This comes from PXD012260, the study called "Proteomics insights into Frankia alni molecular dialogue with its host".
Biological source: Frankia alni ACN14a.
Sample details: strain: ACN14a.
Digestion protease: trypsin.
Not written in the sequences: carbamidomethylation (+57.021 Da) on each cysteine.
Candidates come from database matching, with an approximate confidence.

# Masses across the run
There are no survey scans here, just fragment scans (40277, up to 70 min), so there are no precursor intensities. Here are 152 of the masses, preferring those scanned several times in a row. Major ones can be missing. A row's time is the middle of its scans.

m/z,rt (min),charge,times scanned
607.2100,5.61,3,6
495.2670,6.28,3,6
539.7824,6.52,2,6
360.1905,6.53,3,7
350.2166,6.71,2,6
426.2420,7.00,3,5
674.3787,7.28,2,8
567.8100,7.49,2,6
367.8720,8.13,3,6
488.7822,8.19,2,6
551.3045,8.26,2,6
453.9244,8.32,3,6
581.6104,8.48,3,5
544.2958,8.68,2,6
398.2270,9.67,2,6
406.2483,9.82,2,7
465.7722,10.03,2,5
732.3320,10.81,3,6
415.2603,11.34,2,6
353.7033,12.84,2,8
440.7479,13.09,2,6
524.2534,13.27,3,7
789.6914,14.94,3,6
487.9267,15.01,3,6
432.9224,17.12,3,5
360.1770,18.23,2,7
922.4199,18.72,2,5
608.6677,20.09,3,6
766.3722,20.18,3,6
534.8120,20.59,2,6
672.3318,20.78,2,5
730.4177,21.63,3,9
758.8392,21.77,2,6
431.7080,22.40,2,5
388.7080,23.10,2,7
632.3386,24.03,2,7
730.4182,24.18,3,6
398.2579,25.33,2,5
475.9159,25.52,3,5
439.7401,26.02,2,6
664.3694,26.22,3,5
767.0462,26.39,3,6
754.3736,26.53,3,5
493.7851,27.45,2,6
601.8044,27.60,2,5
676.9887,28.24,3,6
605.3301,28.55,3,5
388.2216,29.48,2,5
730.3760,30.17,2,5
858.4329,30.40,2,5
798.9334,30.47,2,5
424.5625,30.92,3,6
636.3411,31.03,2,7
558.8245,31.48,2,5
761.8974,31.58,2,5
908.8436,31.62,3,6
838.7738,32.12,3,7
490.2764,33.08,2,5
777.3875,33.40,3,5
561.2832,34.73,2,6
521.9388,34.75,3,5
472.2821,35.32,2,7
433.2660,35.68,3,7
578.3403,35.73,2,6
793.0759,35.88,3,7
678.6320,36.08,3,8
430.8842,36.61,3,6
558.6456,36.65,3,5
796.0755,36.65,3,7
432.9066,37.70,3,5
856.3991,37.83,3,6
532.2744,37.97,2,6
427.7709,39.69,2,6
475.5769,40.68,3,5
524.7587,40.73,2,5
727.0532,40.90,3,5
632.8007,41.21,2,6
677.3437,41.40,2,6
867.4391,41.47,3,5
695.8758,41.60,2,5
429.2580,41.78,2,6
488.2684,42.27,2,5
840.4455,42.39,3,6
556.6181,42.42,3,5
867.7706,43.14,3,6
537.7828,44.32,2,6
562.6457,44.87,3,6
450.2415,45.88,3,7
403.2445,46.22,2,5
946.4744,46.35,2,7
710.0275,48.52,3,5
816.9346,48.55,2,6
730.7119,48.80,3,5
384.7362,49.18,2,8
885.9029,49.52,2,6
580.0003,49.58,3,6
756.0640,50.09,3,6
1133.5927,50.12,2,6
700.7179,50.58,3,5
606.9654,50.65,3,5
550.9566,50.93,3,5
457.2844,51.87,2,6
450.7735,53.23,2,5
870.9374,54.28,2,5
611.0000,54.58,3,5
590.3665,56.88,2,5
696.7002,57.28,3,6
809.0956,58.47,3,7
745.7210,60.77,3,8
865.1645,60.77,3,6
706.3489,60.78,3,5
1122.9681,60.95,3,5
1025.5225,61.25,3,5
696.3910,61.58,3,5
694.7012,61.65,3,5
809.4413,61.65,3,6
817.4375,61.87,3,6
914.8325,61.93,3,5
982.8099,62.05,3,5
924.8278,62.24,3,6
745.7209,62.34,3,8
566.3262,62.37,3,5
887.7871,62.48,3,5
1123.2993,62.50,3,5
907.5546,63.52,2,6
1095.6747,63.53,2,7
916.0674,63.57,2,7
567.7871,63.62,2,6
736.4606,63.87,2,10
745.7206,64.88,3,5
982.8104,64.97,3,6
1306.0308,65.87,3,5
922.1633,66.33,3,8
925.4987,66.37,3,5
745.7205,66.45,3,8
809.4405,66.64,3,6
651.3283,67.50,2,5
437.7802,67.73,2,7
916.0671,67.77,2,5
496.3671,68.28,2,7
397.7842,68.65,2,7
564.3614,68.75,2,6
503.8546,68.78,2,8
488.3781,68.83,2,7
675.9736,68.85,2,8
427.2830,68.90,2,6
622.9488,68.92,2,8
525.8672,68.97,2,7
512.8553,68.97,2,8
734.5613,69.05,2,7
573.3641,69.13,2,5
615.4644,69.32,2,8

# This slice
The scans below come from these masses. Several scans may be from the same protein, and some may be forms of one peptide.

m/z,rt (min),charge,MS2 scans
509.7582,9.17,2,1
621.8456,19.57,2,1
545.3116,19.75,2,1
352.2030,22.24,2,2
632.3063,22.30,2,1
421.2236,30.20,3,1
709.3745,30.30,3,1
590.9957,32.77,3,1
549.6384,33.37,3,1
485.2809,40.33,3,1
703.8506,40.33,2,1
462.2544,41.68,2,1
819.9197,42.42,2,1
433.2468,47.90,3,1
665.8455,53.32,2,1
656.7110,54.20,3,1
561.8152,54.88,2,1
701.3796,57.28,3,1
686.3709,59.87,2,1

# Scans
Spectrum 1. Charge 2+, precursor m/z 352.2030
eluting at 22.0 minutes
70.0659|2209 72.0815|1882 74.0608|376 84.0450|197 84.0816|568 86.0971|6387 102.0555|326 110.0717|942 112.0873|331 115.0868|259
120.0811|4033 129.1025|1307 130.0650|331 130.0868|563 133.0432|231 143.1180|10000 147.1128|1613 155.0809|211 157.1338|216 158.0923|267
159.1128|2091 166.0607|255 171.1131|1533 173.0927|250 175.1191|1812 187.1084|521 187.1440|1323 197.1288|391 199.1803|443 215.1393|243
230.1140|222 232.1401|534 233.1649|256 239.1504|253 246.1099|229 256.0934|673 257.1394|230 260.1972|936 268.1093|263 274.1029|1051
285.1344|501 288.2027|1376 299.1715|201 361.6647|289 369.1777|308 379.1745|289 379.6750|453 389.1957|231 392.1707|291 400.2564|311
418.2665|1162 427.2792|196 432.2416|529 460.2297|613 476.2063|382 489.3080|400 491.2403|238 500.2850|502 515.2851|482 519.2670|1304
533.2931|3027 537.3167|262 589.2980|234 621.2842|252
Marked peaks: {"imm(T)": 74.0608, "imm(K-NH3)": 84.0816, "imm(L/I)": 86.0971, "y_1-H2O": 129.1025, "y_1-NH3": 130.0868, "a_2": 143.1180, "y_1": 147.1128, "b_2": 171.1131, "TL-CO internal": 187.1440, "TL-H2O internal": 197.1288, "TL internal": 215.1393, "DGT-H2O internal": 256.0934, "y_2": 260.1972, "DGT internal": 274.1029, "y_4-H2O": 400.2564, "y_4": 418.2665, "y_5-H2O": 515.2851, "y_5": 533.2931}
Call: GLDGTLK
Confidence: fairly confident
Protein: Integral membrane protein (FRAAL1885, Q0RPJ6)

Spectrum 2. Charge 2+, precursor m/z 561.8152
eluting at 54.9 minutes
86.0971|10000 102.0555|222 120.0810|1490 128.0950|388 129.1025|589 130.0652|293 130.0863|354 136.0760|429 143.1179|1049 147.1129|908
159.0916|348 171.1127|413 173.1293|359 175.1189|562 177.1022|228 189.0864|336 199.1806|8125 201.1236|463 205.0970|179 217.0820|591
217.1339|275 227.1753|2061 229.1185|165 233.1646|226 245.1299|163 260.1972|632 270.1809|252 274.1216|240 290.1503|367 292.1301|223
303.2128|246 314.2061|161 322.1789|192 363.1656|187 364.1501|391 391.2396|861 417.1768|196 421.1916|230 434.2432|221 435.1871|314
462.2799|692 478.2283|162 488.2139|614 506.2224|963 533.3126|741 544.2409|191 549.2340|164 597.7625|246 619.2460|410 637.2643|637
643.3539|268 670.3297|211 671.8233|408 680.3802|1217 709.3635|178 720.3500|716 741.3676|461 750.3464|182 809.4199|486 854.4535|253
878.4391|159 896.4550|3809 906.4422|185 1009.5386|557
Marked peaks: {"imm(L/I)": 86.0971, "imm(E)": 102.0555, "imm(F)": 120.0810, "y_1-H2O": 129.1025, "y_1-NH3": 130.0863, "y_1": 147.1129, "LS-CO internal": 173.1293, "SE-CO internal": 189.0864, "a_2": 199.1806, "LS internal": 201.1236, "SE internal": 217.0820, "b_2": 227.1753, "MI internal": 245.1299, "y_2": 260.1972, "AAM internal": 274.1216, "FAA internal": 290.1503, "b_3": 314.2061, "SEF internal": 364.1501, "y_3": 391.2396, "FAAM internal": 421.1916, "SEFA internal": 435.1871, "y_5": 533.3126, "y_6": 680.3802, "y_7": 809.4199, "y_8-H2O": 878.4391, "y_8": 896.4550, "y_9": 1009.5386}
Call: LLSEFAAMIK
Confidence: confident
Protein: Uncharacterized protein (FRAAL1304, Q0RR57)

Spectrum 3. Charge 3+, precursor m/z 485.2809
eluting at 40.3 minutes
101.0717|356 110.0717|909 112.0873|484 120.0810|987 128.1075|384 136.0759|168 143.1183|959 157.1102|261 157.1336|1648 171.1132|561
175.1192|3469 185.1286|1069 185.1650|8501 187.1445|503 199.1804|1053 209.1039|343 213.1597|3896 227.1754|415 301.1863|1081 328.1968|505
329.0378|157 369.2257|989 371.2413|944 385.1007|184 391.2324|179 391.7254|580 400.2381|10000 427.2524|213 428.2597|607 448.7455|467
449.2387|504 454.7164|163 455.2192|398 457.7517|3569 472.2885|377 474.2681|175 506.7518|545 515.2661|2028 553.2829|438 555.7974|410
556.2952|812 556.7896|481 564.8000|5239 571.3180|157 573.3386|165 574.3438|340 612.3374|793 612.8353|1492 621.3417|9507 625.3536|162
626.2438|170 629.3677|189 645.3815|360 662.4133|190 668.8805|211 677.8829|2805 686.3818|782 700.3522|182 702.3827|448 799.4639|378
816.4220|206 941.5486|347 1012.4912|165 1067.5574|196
Marked peaks: {"imm(H)": 110.0717, "imm(R-NH3)": 112.0873, "imm(F)": 120.0810, "y_1-H2O": 157.1102, "AL-CO internal": 157.1336, "y_1": 175.1192, "AL internal": 185.1286, "a_2": 185.1650, "LI-CO internal": 199.1804, "HA internal": 209.1039, "b_2": 213.1597, "LI internal": 227.1754, "y_6-NH3++": 391.7254, "y_6++": 400.2381, "y_7-H2O++": 448.7455, "y_7-NH3++": 449.2387, "y_7++": 457.7517, "y_8-NH3++": 506.7518, "y_8++": 515.2661, "y_9-H2O++": 555.7974, "y_9++": 564.8000, "y_4-NH3": 574.3438, "y_10-H2O++": 612.3374, "y_10++": 621.3417, "y_5-NH3": 645.3815, "y_5": 662.4133, "y_11-H2O++": 668.8805, "y_11++": 677.8829, "y_6": 799.4639, "y_8-NH3": 1012.4912}
Call: VLIVDDHALFRR
Confidence: confident
Protein: Uncharacterized protein (FRAAL1304, Q0RR57)

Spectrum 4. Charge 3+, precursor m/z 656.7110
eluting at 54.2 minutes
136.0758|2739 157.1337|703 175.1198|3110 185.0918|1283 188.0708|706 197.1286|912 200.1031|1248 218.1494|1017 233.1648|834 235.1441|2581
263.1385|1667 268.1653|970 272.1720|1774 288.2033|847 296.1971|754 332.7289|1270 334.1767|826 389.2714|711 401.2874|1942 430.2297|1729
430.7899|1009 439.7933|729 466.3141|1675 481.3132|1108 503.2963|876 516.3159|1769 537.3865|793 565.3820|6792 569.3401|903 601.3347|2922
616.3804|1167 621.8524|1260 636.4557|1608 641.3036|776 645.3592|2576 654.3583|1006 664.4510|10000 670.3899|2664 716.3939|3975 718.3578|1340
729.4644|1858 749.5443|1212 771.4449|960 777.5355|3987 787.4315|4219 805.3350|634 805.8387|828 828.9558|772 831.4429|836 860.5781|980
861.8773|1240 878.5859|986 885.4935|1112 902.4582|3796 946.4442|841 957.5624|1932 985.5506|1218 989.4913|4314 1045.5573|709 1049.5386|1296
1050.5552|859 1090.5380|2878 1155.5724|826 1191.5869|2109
Marked peaks: {"y_1": 175.1198, "PV internal": 197.1286, "y_2": 288.2033, "PVV internal": 296.1971, "b_6++": 332.7289, "b_7++": 389.2714, "y_3": 401.2874, "b_8-H2O++": 430.7899, "b_8++": 439.7933, "b_4": 466.3141, "b_9-H2O++": 481.3132, "y_4": 516.3159, "a_5": 537.3865, "b_5": 565.3820, "a_6": 636.4557, "y_5": 645.3592, "b_6": 664.4510, "y_6": 716.3939, "a_7": 749.5443, "b_7": 777.5355, "y_7": 787.4315, "b_8-H2O": 860.5781, "b_8": 878.5859, "y_8": 902.4582, "y_9": 989.4913, "y_10": 1090.5380, "y_11": 1191.5869}
Call: RIPVVVLTTSDAAEDILR
Confidence: confident
Protein: Response regulator (FRAAL6792, Q0RAX5)

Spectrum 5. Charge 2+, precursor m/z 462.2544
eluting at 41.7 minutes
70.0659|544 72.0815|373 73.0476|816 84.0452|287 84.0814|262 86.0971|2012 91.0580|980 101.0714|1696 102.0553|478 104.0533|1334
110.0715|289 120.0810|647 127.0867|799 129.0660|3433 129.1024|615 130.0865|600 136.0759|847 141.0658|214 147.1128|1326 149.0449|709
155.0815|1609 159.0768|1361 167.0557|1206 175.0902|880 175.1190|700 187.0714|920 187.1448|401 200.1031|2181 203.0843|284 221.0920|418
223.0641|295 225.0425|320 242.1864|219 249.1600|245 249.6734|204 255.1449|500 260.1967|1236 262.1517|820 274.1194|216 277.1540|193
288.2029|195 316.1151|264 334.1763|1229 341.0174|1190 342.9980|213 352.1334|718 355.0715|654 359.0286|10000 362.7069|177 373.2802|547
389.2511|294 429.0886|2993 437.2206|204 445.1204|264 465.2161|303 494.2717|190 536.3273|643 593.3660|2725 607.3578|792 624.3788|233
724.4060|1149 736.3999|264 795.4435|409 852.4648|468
Marked peaks: {"imm(K-NH3)": 84.0814, "imm(L/I)": 86.0971, "a_2": 101.0714, "imm(M)": 104.0533, "b_2": 129.0660, "y_1-H2O": 129.1024, "y_1-NH3": 130.0865, "imm(Y)": 136.0759, "y_1": 147.1128, "b_3": 200.1031, "y_2-H2O": 242.1864, "y_2": 260.1967, "GYL internal": 334.1763, "MGY internal": 352.1334, "y_6++": 362.7069, "y_3": 373.2802, "MGYL internal": 465.2161, "y_5": 593.3660, "y_6": 724.4060, "y_7": 795.4435, "y_8": 852.4648}
Call: AGAMGYLLK
Confidence: confident
Protein: Uncharacterized protein (FRAAL1304, Q0RR57)

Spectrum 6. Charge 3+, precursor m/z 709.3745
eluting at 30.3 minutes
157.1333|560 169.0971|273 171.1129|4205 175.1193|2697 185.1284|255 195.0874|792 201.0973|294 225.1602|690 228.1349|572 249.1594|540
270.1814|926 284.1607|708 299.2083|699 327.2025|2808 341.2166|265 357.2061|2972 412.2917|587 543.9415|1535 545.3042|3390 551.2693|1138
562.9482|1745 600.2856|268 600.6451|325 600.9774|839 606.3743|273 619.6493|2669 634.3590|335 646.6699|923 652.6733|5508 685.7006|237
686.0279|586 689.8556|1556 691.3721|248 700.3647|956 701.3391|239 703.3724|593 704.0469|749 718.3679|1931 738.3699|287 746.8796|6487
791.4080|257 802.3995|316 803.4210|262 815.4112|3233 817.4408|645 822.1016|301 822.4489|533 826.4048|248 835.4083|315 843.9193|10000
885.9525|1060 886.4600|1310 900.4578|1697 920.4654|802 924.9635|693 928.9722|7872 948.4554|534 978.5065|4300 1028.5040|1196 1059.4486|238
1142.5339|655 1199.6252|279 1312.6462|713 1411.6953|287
Marked peaks: {"LA-CO internal": 157.1333, "b_2": 171.1129, "y_1": 175.1193, "LA internal": 185.1284, "GH internal": 195.0874, "GIG internal": 228.1349, "b_3": 270.1814, "a_4": 299.2083, "b_4": 327.2025, "y_5": 545.3042, "y_19+++": 619.6493, "y_20+++": 652.6733, "y_21+++": 685.7006, "y_13++": 689.8556, "p-H2O+++": 703.3724, "y_14++": 718.3679, "y_15-NH3++": 738.3699, "y_15++": 746.8796, "b_17++": 791.4080, "y_8": 802.3995, "y_16++": 815.4112, "y_17-NH3++": 835.4083, "y_17++": 843.9193, "y_18++": 900.4578, "y_19-NH3++": 920.4654, "y_19++": 928.9722, "y_20++": 978.5065, "y_10": 1028.5040}
Call: AVVGIGHGGPPRPEAADGLAER
Confidence: confident
Protein: UspA domain-containing protein (FRAAL6772, Q0RAZ3)

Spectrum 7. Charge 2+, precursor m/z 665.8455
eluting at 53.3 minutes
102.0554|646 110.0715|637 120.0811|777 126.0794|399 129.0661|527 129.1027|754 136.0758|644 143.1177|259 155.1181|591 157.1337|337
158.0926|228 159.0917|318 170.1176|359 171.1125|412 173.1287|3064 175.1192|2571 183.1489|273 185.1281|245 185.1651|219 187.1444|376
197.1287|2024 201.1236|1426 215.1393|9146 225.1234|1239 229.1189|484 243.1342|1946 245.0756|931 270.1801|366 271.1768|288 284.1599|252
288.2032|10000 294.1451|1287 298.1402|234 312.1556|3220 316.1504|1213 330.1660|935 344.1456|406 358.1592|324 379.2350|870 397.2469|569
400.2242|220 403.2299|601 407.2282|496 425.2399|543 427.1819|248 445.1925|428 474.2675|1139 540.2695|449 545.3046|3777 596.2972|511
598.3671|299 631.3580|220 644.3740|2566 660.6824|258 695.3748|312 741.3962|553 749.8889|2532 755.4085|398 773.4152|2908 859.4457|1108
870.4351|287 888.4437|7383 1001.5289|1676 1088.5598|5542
Marked peaks: {"a_1": 102.0554, "VA-CO internal": 143.1177, "y_1-NH3": 158.0926, "VA internal": 171.1125, "IS-CO internal": 173.1287, "y_1": 175.1192, "IS internal": 201.1236, "a_2": 215.1393, "b_2-H2O": 225.1234, "ID internal": 229.1189, "b_2": 243.1342, "DE internal": 245.0756, "y_2-NH3": 271.1768, "y_2": 288.2032, "SID-H2O internal": 298.1402, "b_3-H2O": 312.1556, "SID internal": 316.1504, "b_3": 330.1660, "DEV internal": 344.1456, "IDE internal": 358.1592, "y_3": 403.2299, "b_4-H2O": 425.2399, "SIDE internal": 445.1925, "y_4": 474.2675, "b_5-H2O": 540.2695, "y_5": 545.3046, "y_6": 644.3740, "y_7-H2O": 755.4085, "y_7": 773.4152, "y_8-H2O": 870.4351, "y_8": 888.4437, "y_9": 1001.5289, "y_10": 1088.5598}
Call: EISIDEVAADIR
Confidence: confident
Protein: Uncharacterized protein (FRAAL1304, Q0RR57)

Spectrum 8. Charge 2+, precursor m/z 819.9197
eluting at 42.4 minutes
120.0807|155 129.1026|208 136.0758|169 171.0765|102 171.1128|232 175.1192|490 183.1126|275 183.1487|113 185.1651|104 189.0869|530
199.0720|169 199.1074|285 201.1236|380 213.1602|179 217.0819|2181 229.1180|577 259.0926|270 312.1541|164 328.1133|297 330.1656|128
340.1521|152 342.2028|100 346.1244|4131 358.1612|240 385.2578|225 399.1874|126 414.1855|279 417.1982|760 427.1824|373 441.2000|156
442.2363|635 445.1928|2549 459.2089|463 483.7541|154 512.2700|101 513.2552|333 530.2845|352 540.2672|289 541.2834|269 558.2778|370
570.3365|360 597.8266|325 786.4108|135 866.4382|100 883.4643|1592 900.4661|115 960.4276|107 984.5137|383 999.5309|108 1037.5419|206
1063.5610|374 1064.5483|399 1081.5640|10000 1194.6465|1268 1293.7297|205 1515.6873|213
Marked peaks: {"PT-CO internal": 171.1128, "y_1": 175.1192, "VL-CO internal": 185.1651, "a_2": 189.0869, "b_2-H2O": 199.0720, "PT internal": 199.1074, "EV-CO internal": 201.1236, "VL internal": 213.1602, "b_2": 217.0819, "EV internal": 229.1180, "EE internal": 259.0926, "b_3-H2O": 328.1133, "EEV-H2O internal": 340.1521, "EVL internal": 342.2028, "b_3": 346.1244, "EEV internal": 358.1612, "y_3": 385.2578, "a_4": 417.1982, "b_4-H2O": 427.1824, "y_8++": 442.2363, "b_4": 445.1928, "y_9-H2O++": 483.7541, "a_5": 530.2845, "b_5-H2O": 540.2672, "y_10++": 541.2834, "b_5": 558.2778, "y_5": 570.3365, "y_11++": 597.8266, "y_7": 786.4108, "y_8-NH3": 866.4382, "y_8": 883.4643, "y_9": 984.5137, "y_10-H2O": 1063.5610, "y_10": 1081.5640, "y_11": 1194.6465}
Call: SEEVLPTPSEANPIR
Confidence: confident
Protein: Uncharacterized protein (FRAAL1304, Q0RR57)

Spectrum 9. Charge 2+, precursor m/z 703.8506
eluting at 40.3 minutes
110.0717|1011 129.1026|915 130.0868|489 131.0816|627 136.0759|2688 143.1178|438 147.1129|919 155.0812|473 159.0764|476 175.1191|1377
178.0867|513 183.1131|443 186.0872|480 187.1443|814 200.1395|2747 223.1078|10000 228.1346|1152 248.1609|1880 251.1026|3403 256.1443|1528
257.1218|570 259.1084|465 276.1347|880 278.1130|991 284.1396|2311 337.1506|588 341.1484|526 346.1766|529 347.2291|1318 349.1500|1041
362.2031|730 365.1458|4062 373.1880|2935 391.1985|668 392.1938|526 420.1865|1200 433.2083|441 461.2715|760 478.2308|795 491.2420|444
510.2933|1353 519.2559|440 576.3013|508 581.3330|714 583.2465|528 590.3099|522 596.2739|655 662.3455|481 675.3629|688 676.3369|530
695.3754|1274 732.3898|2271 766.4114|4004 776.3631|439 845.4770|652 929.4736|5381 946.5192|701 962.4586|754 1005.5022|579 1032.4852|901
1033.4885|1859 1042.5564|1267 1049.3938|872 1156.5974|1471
Marked peaks: {"y_1-H2O": 129.1026, "y_1-NH3": 130.0868, "imm(Y)": 136.0759, "y_1": 147.1129, "AN internal": 186.0872, "NL-CO internal": 200.1395, "a_2": 223.1078, "NL internal": 228.1346, "y_2": 248.1609, "b_2": 251.1026, "YN internal": 278.1130, "a_3": 337.1506, "y_3": 347.2291, "YAN internal": 349.1500, "b_3": 365.1458, "YNL internal": 391.1985, "YANA internal": 420.1865, "b_4": 478.2308, "y_4": 510.2933, "y_5": 581.3330, "y_6": 695.3754, "y_7": 766.4114, "y_8": 929.4736, "y_9": 1042.5564, "y_10": 1156.5974}
Call: SYNLYANAYVTK
Confidence: confident
Protein: Response regulator (FRAAL6792, Q0RAX5)

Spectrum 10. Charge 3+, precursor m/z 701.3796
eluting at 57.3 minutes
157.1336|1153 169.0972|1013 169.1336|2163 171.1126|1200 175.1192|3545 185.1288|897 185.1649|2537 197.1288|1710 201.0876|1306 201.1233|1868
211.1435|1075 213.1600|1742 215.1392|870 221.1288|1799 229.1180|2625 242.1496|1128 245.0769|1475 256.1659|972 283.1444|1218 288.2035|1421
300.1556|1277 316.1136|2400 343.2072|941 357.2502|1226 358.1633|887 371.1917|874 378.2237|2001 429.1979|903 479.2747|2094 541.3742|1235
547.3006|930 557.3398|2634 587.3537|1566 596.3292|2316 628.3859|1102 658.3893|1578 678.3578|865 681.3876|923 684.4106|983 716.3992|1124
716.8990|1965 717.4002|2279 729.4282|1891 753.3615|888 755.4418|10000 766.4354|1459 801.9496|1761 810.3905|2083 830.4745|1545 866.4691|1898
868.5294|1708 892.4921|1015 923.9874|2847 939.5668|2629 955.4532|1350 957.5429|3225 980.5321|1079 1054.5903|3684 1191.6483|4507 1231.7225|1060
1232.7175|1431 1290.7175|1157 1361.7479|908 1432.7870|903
Marked peaks: {"AL-CO internal": 157.1336, "PA internal": 169.0972, "AV internal": 171.1126, "y_1": 175.1192, "AL internal": 185.1288, "EA internal": 201.0876, "LD-CO internal": 201.1233, "LP internal": 211.1435, "LD internal": 229.1180, "AVA internal": 242.1496, "DE internal": 245.0769, "b_3": 256.1659, "y_2": 288.2035, "ALD internal": 300.1556, "DEA internal": 316.1136, "LDE internal": 358.1633, "b_4": 371.1917, "y_7++": 378.2237, "ALDE internal": 429.1979, "y_5": 587.3537, "y_11++": 596.3292, "y_6": 658.3893, "y_13++": 681.3876, "y_14++": 716.8990, "y_14++ isotope": 717.4002, "y_7": 755.4418, "y_15++": 766.4354, "y_16++": 801.9496, "y_17++": 866.4691, "y_8": 868.5294, "y_18++": 923.9874, "y_9": 939.5668, "y_19++": 980.5321, "y_10": 1054.5903, "y_11": 1191.6483, "y_12": 1290.7175, "y_13": 1361.7479, "y_14": 1432.7870}
Call: AALDEAVAAVHDALPAGLELR
Confidence: confident
Protein: UspA domain-containing protein (FRAAL6772, Q0RAZ3)

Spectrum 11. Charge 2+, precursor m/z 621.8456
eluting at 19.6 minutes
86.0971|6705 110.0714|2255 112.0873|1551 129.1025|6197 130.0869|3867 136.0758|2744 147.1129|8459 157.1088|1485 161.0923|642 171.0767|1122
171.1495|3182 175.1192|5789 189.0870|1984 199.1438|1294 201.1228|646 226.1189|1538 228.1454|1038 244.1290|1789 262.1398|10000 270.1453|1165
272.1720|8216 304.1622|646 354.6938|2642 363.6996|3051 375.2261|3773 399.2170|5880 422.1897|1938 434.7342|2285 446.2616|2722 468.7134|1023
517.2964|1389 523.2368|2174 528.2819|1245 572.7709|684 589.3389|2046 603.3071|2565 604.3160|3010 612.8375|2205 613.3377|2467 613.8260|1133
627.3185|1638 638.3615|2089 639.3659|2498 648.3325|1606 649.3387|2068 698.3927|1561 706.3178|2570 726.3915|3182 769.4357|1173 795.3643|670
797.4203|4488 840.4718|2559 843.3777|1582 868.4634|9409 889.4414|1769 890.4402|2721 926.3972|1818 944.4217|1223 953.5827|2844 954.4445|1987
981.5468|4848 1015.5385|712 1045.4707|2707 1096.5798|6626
Marked peaks: {"imm(L/I)": 86.0971, "imm(R-NH3)": 112.0873, "y_1-H2O": 129.1025, "y_1-NH3": 130.0869, "y_1": 147.1129, "TV internal": 201.1228, "APG internal": 226.1189, "b_2": 228.1454, "y_2-H2O": 244.1290, "y_2": 262.1398, "b_8-H2O++": 354.6938, "b_8++": 363.6996, "y_3": 375.2261, "b_9++": 399.2170, "b_10++": 434.7342, "y_4": 446.2616, "y_5": 517.2964, "p-H2O++": 612.8375, "p-NH3++": 613.3377, "b_7": 627.3185, "a_8": 698.3927, "b_8": 726.3915, "a_9": 769.4357, "b_9": 797.4203, "a_10": 840.4718, "b_10": 868.4634, "b_11": 981.5468, "y_11": 1015.5385, "b_12": 1096.5798}
Call: RAPGSGTVAALDK
Confidence: confident
Protein: Phosphoribosyl-ATP pyrophosphatase (hisE, Q0RBH2)

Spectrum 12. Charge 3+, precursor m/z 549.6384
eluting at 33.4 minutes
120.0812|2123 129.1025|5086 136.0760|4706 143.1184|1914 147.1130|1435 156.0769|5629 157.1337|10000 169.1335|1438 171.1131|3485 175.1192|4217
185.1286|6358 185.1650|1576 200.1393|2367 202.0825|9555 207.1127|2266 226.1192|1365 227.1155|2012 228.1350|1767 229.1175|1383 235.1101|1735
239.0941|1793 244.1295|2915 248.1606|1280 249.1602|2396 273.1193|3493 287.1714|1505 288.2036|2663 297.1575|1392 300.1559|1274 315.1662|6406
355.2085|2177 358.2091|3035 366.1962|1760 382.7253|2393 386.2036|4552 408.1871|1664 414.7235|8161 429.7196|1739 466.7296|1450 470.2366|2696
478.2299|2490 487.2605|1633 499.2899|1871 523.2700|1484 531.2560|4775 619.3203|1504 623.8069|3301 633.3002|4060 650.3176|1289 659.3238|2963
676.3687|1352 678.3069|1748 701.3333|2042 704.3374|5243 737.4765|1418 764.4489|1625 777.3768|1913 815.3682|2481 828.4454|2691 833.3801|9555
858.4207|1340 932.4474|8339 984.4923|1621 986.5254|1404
Marked peaks: none made
Call: no confident match

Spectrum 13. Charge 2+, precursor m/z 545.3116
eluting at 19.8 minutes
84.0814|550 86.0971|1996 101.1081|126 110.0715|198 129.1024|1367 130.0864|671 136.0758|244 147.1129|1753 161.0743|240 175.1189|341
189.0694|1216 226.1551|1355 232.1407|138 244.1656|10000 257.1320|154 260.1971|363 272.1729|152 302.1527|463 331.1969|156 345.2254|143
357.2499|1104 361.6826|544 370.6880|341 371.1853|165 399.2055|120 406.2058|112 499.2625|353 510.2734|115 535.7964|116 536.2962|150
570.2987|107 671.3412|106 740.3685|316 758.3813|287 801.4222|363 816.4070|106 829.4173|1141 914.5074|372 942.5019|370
Marked peaks: {"imm(K-NH3)": 84.0814, "imm(L/I)": 86.0971, "imm(K)": 101.1081, "y_1-H2O": 129.1024, "y_1-NH3": 130.0864, "y_1": 147.1129, "y_2": 260.1971, "b_8-H2O++": 370.6880, "b_9-H2O++": 406.2058, "b_5": 499.2625, "p-H2O++": 535.7964, "p-NH3++": 536.2962, "b_6": 570.2987, "b_7": 671.3412, "b_8-H2O": 740.3685, "b_8": 758.3813, "a_9": 801.4222, "b_9": 829.4173, "a_10": 914.5074, "b_10": 942.5019}
Call: RGGIDATSAIK via the M+1 peak
Confidence: confident
Protein: Uncharacterized protein (FRAAL1304, Q0RR57)

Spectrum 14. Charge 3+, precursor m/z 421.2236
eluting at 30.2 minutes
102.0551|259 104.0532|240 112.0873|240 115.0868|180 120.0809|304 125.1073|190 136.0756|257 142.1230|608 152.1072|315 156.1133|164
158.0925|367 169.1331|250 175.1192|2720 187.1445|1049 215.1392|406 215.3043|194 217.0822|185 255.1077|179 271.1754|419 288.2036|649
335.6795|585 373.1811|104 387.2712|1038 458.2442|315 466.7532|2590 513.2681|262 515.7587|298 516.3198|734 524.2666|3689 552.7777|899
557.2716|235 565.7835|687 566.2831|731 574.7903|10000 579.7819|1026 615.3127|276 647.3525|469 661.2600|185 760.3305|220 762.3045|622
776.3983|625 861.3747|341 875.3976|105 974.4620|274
Marked peaks: {"imm(E)": 102.0551, "imm(M)": 104.0532, "imm(R-NH3)": 112.0873, "y_1-NH3": 158.0925, "y_1": 175.1192, "a_2": 187.1445, "b_2": 215.1392, "TD internal": 217.0822, "y_2-NH3": 271.1754, "y_2": 288.2036, "TDR internal": 373.1811, "y_3": 387.2712, "y_7-NH3++": 458.2442, "y_7++": 466.7532, "y_8-NH3++": 515.7587, "y_4": 516.3198, "y_8++": 524.2666, "y_9-H2O++": 565.7835, "y_9-NH3++": 566.2831, "y_9++": 574.7903, "b_5": 615.3127, "y_5": 647.3525, "y_6": 776.3983, "b_7": 875.3976, "b_8": 974.4620}
Call: LTDREMEVLR
Confidence: confident
Protein: Uncharacterized protein (FRAAL1304, Q0RR57)

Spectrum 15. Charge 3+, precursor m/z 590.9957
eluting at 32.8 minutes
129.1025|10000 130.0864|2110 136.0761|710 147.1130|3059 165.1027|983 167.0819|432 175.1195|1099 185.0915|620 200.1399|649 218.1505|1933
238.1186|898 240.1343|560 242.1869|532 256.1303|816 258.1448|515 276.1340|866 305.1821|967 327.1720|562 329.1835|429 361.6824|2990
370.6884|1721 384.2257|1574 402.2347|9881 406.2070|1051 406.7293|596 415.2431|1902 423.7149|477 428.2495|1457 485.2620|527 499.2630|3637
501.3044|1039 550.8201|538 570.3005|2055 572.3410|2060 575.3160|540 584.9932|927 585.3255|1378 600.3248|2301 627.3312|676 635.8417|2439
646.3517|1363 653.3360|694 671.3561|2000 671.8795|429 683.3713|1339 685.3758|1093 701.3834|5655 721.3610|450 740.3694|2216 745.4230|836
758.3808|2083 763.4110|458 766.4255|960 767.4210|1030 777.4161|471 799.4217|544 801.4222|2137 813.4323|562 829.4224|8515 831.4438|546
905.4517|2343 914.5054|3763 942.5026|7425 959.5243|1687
Marked peaks: {"y_1-H2O": 129.1025, "y_1-NH3": 130.0864, "y_1": 147.1130, "PS-H2O internal": 167.0819, "PS internal": 185.0915, "y_2-H2O": 200.1399, "y_2": 218.1505, "PSA-H2O internal": 238.1186, "KE-H2O internal": 240.1343, "IK internal": 242.1869, "PSA internal": 256.1303, "KE internal": 258.1448, "y_3": 305.1821, "b_7-H2O++": 327.1720, "KEA internal": 329.1835, "b_8-H2O++": 370.6884, "y_4-H2O": 384.2257, "y_4": 402.2347, "b_9-H2O++": 406.2070, "y_8-NH3++": 406.7293, "y_8++": 415.2431, "KEAV internal": 428.2495, "b_5": 499.2630, "y_5": 501.3044, "y_11++": 550.8201, "b_6": 570.3005, "y_6": 572.3410, "p-H2O+++": 584.9932, "p-NH3+++": 585.3255, "b_12++": 600.3248, "b_13-NH3++": 627.3312, "b_13++": 635.8417, "b_7-H2O": 653.3360, "y_7-H2O": 683.3713, "b_14++": 685.3758, "y_7": 701.3834, "b_8-H2O": 740.3694, "b_8": 758.3808, "b_16++": 777.4161, "y_17-NH3++": 799.4217, "a_9": 801.4222, "b_9": 829.4224, "a_10": 914.5054, "b_10": 942.5026}
Call: RGGIDATSAIKEAVPSAK
Confidence: confident
Protein: Uncharacterized protein (FRAAL1304, Q0RR57)

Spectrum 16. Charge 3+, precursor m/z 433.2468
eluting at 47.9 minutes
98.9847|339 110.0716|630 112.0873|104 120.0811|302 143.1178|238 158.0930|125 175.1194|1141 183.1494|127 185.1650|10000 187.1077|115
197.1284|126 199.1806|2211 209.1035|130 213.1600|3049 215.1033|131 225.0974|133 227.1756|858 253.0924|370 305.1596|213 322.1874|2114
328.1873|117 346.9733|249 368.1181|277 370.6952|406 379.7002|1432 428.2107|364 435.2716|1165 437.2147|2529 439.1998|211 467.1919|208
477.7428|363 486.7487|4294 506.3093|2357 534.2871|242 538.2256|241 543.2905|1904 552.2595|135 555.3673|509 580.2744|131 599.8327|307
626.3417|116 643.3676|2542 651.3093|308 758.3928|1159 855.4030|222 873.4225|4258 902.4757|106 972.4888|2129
Relative to scan 3, this peptide measures about 156.10 Da lighter. Shared peaks include scan 3's b_2 and y_1. Moved by the same mass, divided by the ion's charge: that scan's y_5 to 506.3093 (y_4 here), y_6 to 643.3676 (y_5 here), y_7++ to 379.7002 (y_6++ here), y_8++ to 437.2147 (y_7++ here), y_9++ to 486.7487 (y_8++ here).
Marked peaks: {"imm(H)": 110.0716, "imm(R-NH3)": 112.0873, "imm(F)": 120.0811, "y_1-NH3": 158.0930, "y_1": 175.1194, "a_2": 185.1650, "VD-CO internal": 187.1077, "LI-CO internal": 199.1806, "HA internal": 209.1035, "b_2": 213.1600, "VD internal": 215.1033, "DH-CO internal": 225.0974, "LI internal": 227.1756, "DH internal": 253.0924, "y_2-NH3": 305.1596, "y_2": 322.1874, "IVD internal": 328.1873, "DDH internal": 368.1181, "y_6-H2O++": 370.6952, "y_6++": 379.7002, "y_7-H2O++": 428.2107, "y_3": 435.2716, "y_7++": 437.2147, "VDDH internal": 467.1919, "y_8-H2O++": 477.7428, "y_8++": 486.7487, "y_4": 506.3093, "y_9-H2O++": 534.2871, "y_9++": 543.2905, "y_10++": 599.8327, "y_5-NH3": 626.3417, "y_5": 643.3676, "y_6": 758.3928, "y_7-H2O": 855.4030, "y_7": 873.4225, "y_8": 972.4888}
Call: VLIVDDHALFR
Confidence: confident
Protein: Uncharacterized protein (FRAAL1304, Q0RR57)

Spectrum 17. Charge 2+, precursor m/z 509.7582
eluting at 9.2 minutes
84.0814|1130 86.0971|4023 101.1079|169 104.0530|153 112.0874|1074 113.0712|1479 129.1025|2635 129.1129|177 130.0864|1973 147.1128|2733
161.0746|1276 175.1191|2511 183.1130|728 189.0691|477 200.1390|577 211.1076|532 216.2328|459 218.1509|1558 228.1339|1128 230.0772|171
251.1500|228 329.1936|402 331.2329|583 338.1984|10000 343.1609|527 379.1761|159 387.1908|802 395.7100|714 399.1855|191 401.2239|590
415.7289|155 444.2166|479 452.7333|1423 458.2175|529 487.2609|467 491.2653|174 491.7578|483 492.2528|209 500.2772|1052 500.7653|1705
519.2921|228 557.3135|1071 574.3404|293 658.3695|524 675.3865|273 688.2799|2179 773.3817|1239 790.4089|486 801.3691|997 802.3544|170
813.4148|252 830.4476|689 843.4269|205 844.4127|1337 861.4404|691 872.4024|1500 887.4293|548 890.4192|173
Marked peaks: {"imm(K-NH3)": 84.0814, "imm(L/I)": 86.0971, "imm(K)": 101.1079, "imm(M)": 104.0530, "imm(R-NH3)": 112.0874, "y_1-H2O": 129.1025, "imm(R)": 129.1129, "y_1-NH3": 130.0864, "y_1": 147.1128, "a_2": 161.0746, "b_2": 189.0691, "y_2-H2O": 200.1390, "y_2": 218.1509, "y_3": 331.2329, "y_7++": 415.7289, "b_6": 688.2799, "b_7": 801.3691, "y_7-NH3": 813.4148, "y_7": 830.4476, "a_8": 844.4127, "b_8": 872.4024}
Call: GMNNRDIAK
Confidence: confident
Protein: Uncharacterized protein (FRAAL1304, Q0RR57)

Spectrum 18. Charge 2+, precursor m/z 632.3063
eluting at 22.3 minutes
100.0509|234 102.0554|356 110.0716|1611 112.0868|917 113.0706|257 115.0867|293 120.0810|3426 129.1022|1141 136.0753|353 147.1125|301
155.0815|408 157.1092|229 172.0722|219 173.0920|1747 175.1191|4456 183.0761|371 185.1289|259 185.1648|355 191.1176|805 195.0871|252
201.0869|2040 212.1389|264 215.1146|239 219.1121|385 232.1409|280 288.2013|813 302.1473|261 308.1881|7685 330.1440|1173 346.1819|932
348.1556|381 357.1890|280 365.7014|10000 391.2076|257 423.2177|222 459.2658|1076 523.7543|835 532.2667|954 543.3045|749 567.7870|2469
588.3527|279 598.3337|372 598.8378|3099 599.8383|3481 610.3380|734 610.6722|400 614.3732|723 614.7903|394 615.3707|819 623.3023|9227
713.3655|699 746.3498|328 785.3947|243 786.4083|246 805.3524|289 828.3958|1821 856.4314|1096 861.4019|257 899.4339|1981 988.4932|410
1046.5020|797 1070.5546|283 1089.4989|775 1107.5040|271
Marked peaks: {"a_1": 102.0554, "imm(R-NH3)": 112.0868, "imm(F)": 120.0810, "y_1-H2O": 157.1092, "NG internal": 172.0722, "a_2": 173.0920, "y_1": 175.1191, "b_2-H2O": 183.0761, "AF-CO internal": 191.1176, "b_2": 201.0869, "y_2-NH3": 215.1146, "AF internal": 219.1121, "y_2": 232.1409, "y_5++": 308.1881, "b_3-H2O": 330.1440, "y_3": 346.1819, "b_3": 348.1556, "y_6-NH3++": 357.1890, "y_6++": 365.7014, "y_7++": 423.2177, "y_4": 459.2658, "y_9-NH3++": 523.7543, "y_9++": 532.2667, "y_10++": 567.7870, "y_5": 615.3707, "p-H2O++": 623.3023, "y_6-NH3": 713.3655, "b_7": 805.3524, "y_7-NH3": 828.3958, "y_8-NH3": 899.4339, "y_9-NH3": 1046.5020, "b_10": 1089.4989}
Call: EAFADDRINGR
Confidence: confident
Protein: Response regulator (FRAAL6792, Q0RAX5)

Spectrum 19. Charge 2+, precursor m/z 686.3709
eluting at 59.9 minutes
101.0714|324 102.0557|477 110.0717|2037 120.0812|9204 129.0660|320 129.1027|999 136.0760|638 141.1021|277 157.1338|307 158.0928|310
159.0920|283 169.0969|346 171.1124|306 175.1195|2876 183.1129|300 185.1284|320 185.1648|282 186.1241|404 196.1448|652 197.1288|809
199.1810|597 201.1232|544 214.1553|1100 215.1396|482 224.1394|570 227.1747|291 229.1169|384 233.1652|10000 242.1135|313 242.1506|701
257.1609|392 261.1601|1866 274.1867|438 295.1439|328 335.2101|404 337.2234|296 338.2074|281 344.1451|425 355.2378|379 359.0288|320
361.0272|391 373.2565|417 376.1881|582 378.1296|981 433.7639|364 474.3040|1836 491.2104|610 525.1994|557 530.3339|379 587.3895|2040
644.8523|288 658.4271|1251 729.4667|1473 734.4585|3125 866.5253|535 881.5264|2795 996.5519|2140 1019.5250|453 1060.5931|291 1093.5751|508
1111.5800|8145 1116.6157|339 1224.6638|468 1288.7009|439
Marked peaks: {"imm(F)": 120.0812, "y_1-NH3": 158.0928, "y_1": 175.1195, "TV-H2O internal": 183.1129, "IT-H2O internal": 197.1288, "TV internal": 201.1232, "IT internal": 215.1396, "ID internal": 229.1169, "a_2": 233.1652, "y_2-NH3": 257.1609, "b_2": 261.1601, "y_2": 274.1867, "FF internal": 295.1439, "IDD internal": 344.1451, "y_3": 373.2565, "b_3": 376.1881, "DDF internal": 378.1296, "y_4": 474.3040, "b_4": 491.2104, "DDFF internal": 525.1994, "y_5": 587.3895, "y_6": 734.4585, "y_7": 881.5264, "y_8": 996.5519, "y_9-H2O": 1093.5751, "y_9": 1111.5800, "y_10": 1224.6638}
Call: FIDDFFITVVR
Confidence: confident
Protein: Response regulator (FRAAL6792, Q0RAX5)

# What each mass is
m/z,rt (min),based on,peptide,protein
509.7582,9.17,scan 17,GMNNRDIAK,Uncharacterized protein (Q0RR57)
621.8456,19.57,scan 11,RAPGSGTVAALDK,hisE
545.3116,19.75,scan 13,RGGIDATSAIK via the M+1 peak,Uncharacterized protein (Q0RR57)
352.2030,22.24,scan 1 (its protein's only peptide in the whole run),GLDGTLK,Integral membrane protein (Q0RPJ6) (rests on one peptide)
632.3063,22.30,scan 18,EAFADDRINGR,Response regulator (Q0RAX5)
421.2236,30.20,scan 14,LTDREMEVLR,Uncharacterized protein (Q0RR57)
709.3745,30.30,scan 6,AVVGIGHGGPPRPEAADGLAER,UspA domain-containing protein (Q0RAZ3)
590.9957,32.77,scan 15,RGGIDATSAIKEAVPSAK,Uncharacterized protein (Q0RR57)
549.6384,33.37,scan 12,not assigned,-
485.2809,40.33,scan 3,VLIVDDHALFRR,Uncharacterized protein (Q0RR57)
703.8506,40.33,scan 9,SYNLYANAYVTK,Response regulator (Q0RAX5)
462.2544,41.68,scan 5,AGAMGYLLK,Uncharacterized protein (Q0RR57)
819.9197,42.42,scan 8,SEEVLPTPSEANPIR,Uncharacterized protein (Q0RR57)
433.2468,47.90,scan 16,VLIVDDHALFR,Uncharacterized protein (Q0RR57)
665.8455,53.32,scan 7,EISIDEVAADIR,Uncharacterized protein (Q0RR57)
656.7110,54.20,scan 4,RIPVVVLTTSDAAEDILR,Response regulator (Q0RAX5)
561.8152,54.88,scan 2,LLSEFAAMIK,Uncharacterized protein (Q0RR57)
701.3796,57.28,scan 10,AALDEAVAAVHDALPAGLELR,UspA domain-containing protein (Q0RAZ3)
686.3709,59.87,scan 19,FIDDFFITVVR,Response regulator (Q0RAX5)

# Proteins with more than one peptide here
- Scans 2, 3, 5, 7, 8, 13, 14, 15, 16 and 17: 10 peptides of Uncharacterized protein (FRAAL1304, Q0RR57). These scans cover residues 8-34, 79-96, 115-135, 152-161, 174-183 and 188-196 of its 237 residues.
- Scans 4, 9, 18 and 19: 4 peptides of Response regulator (FRAAL6792, Q0RAX5). These scans cover residues 27-37, 92-121 and 134-144 of its 148 residues.
- Scans 6 and 10: 2 peptides of UspA domain-containing protein (FRAAL6772, Q0RAZ3). These scans cover residues 17-38 and 190-210 of its 268 residues.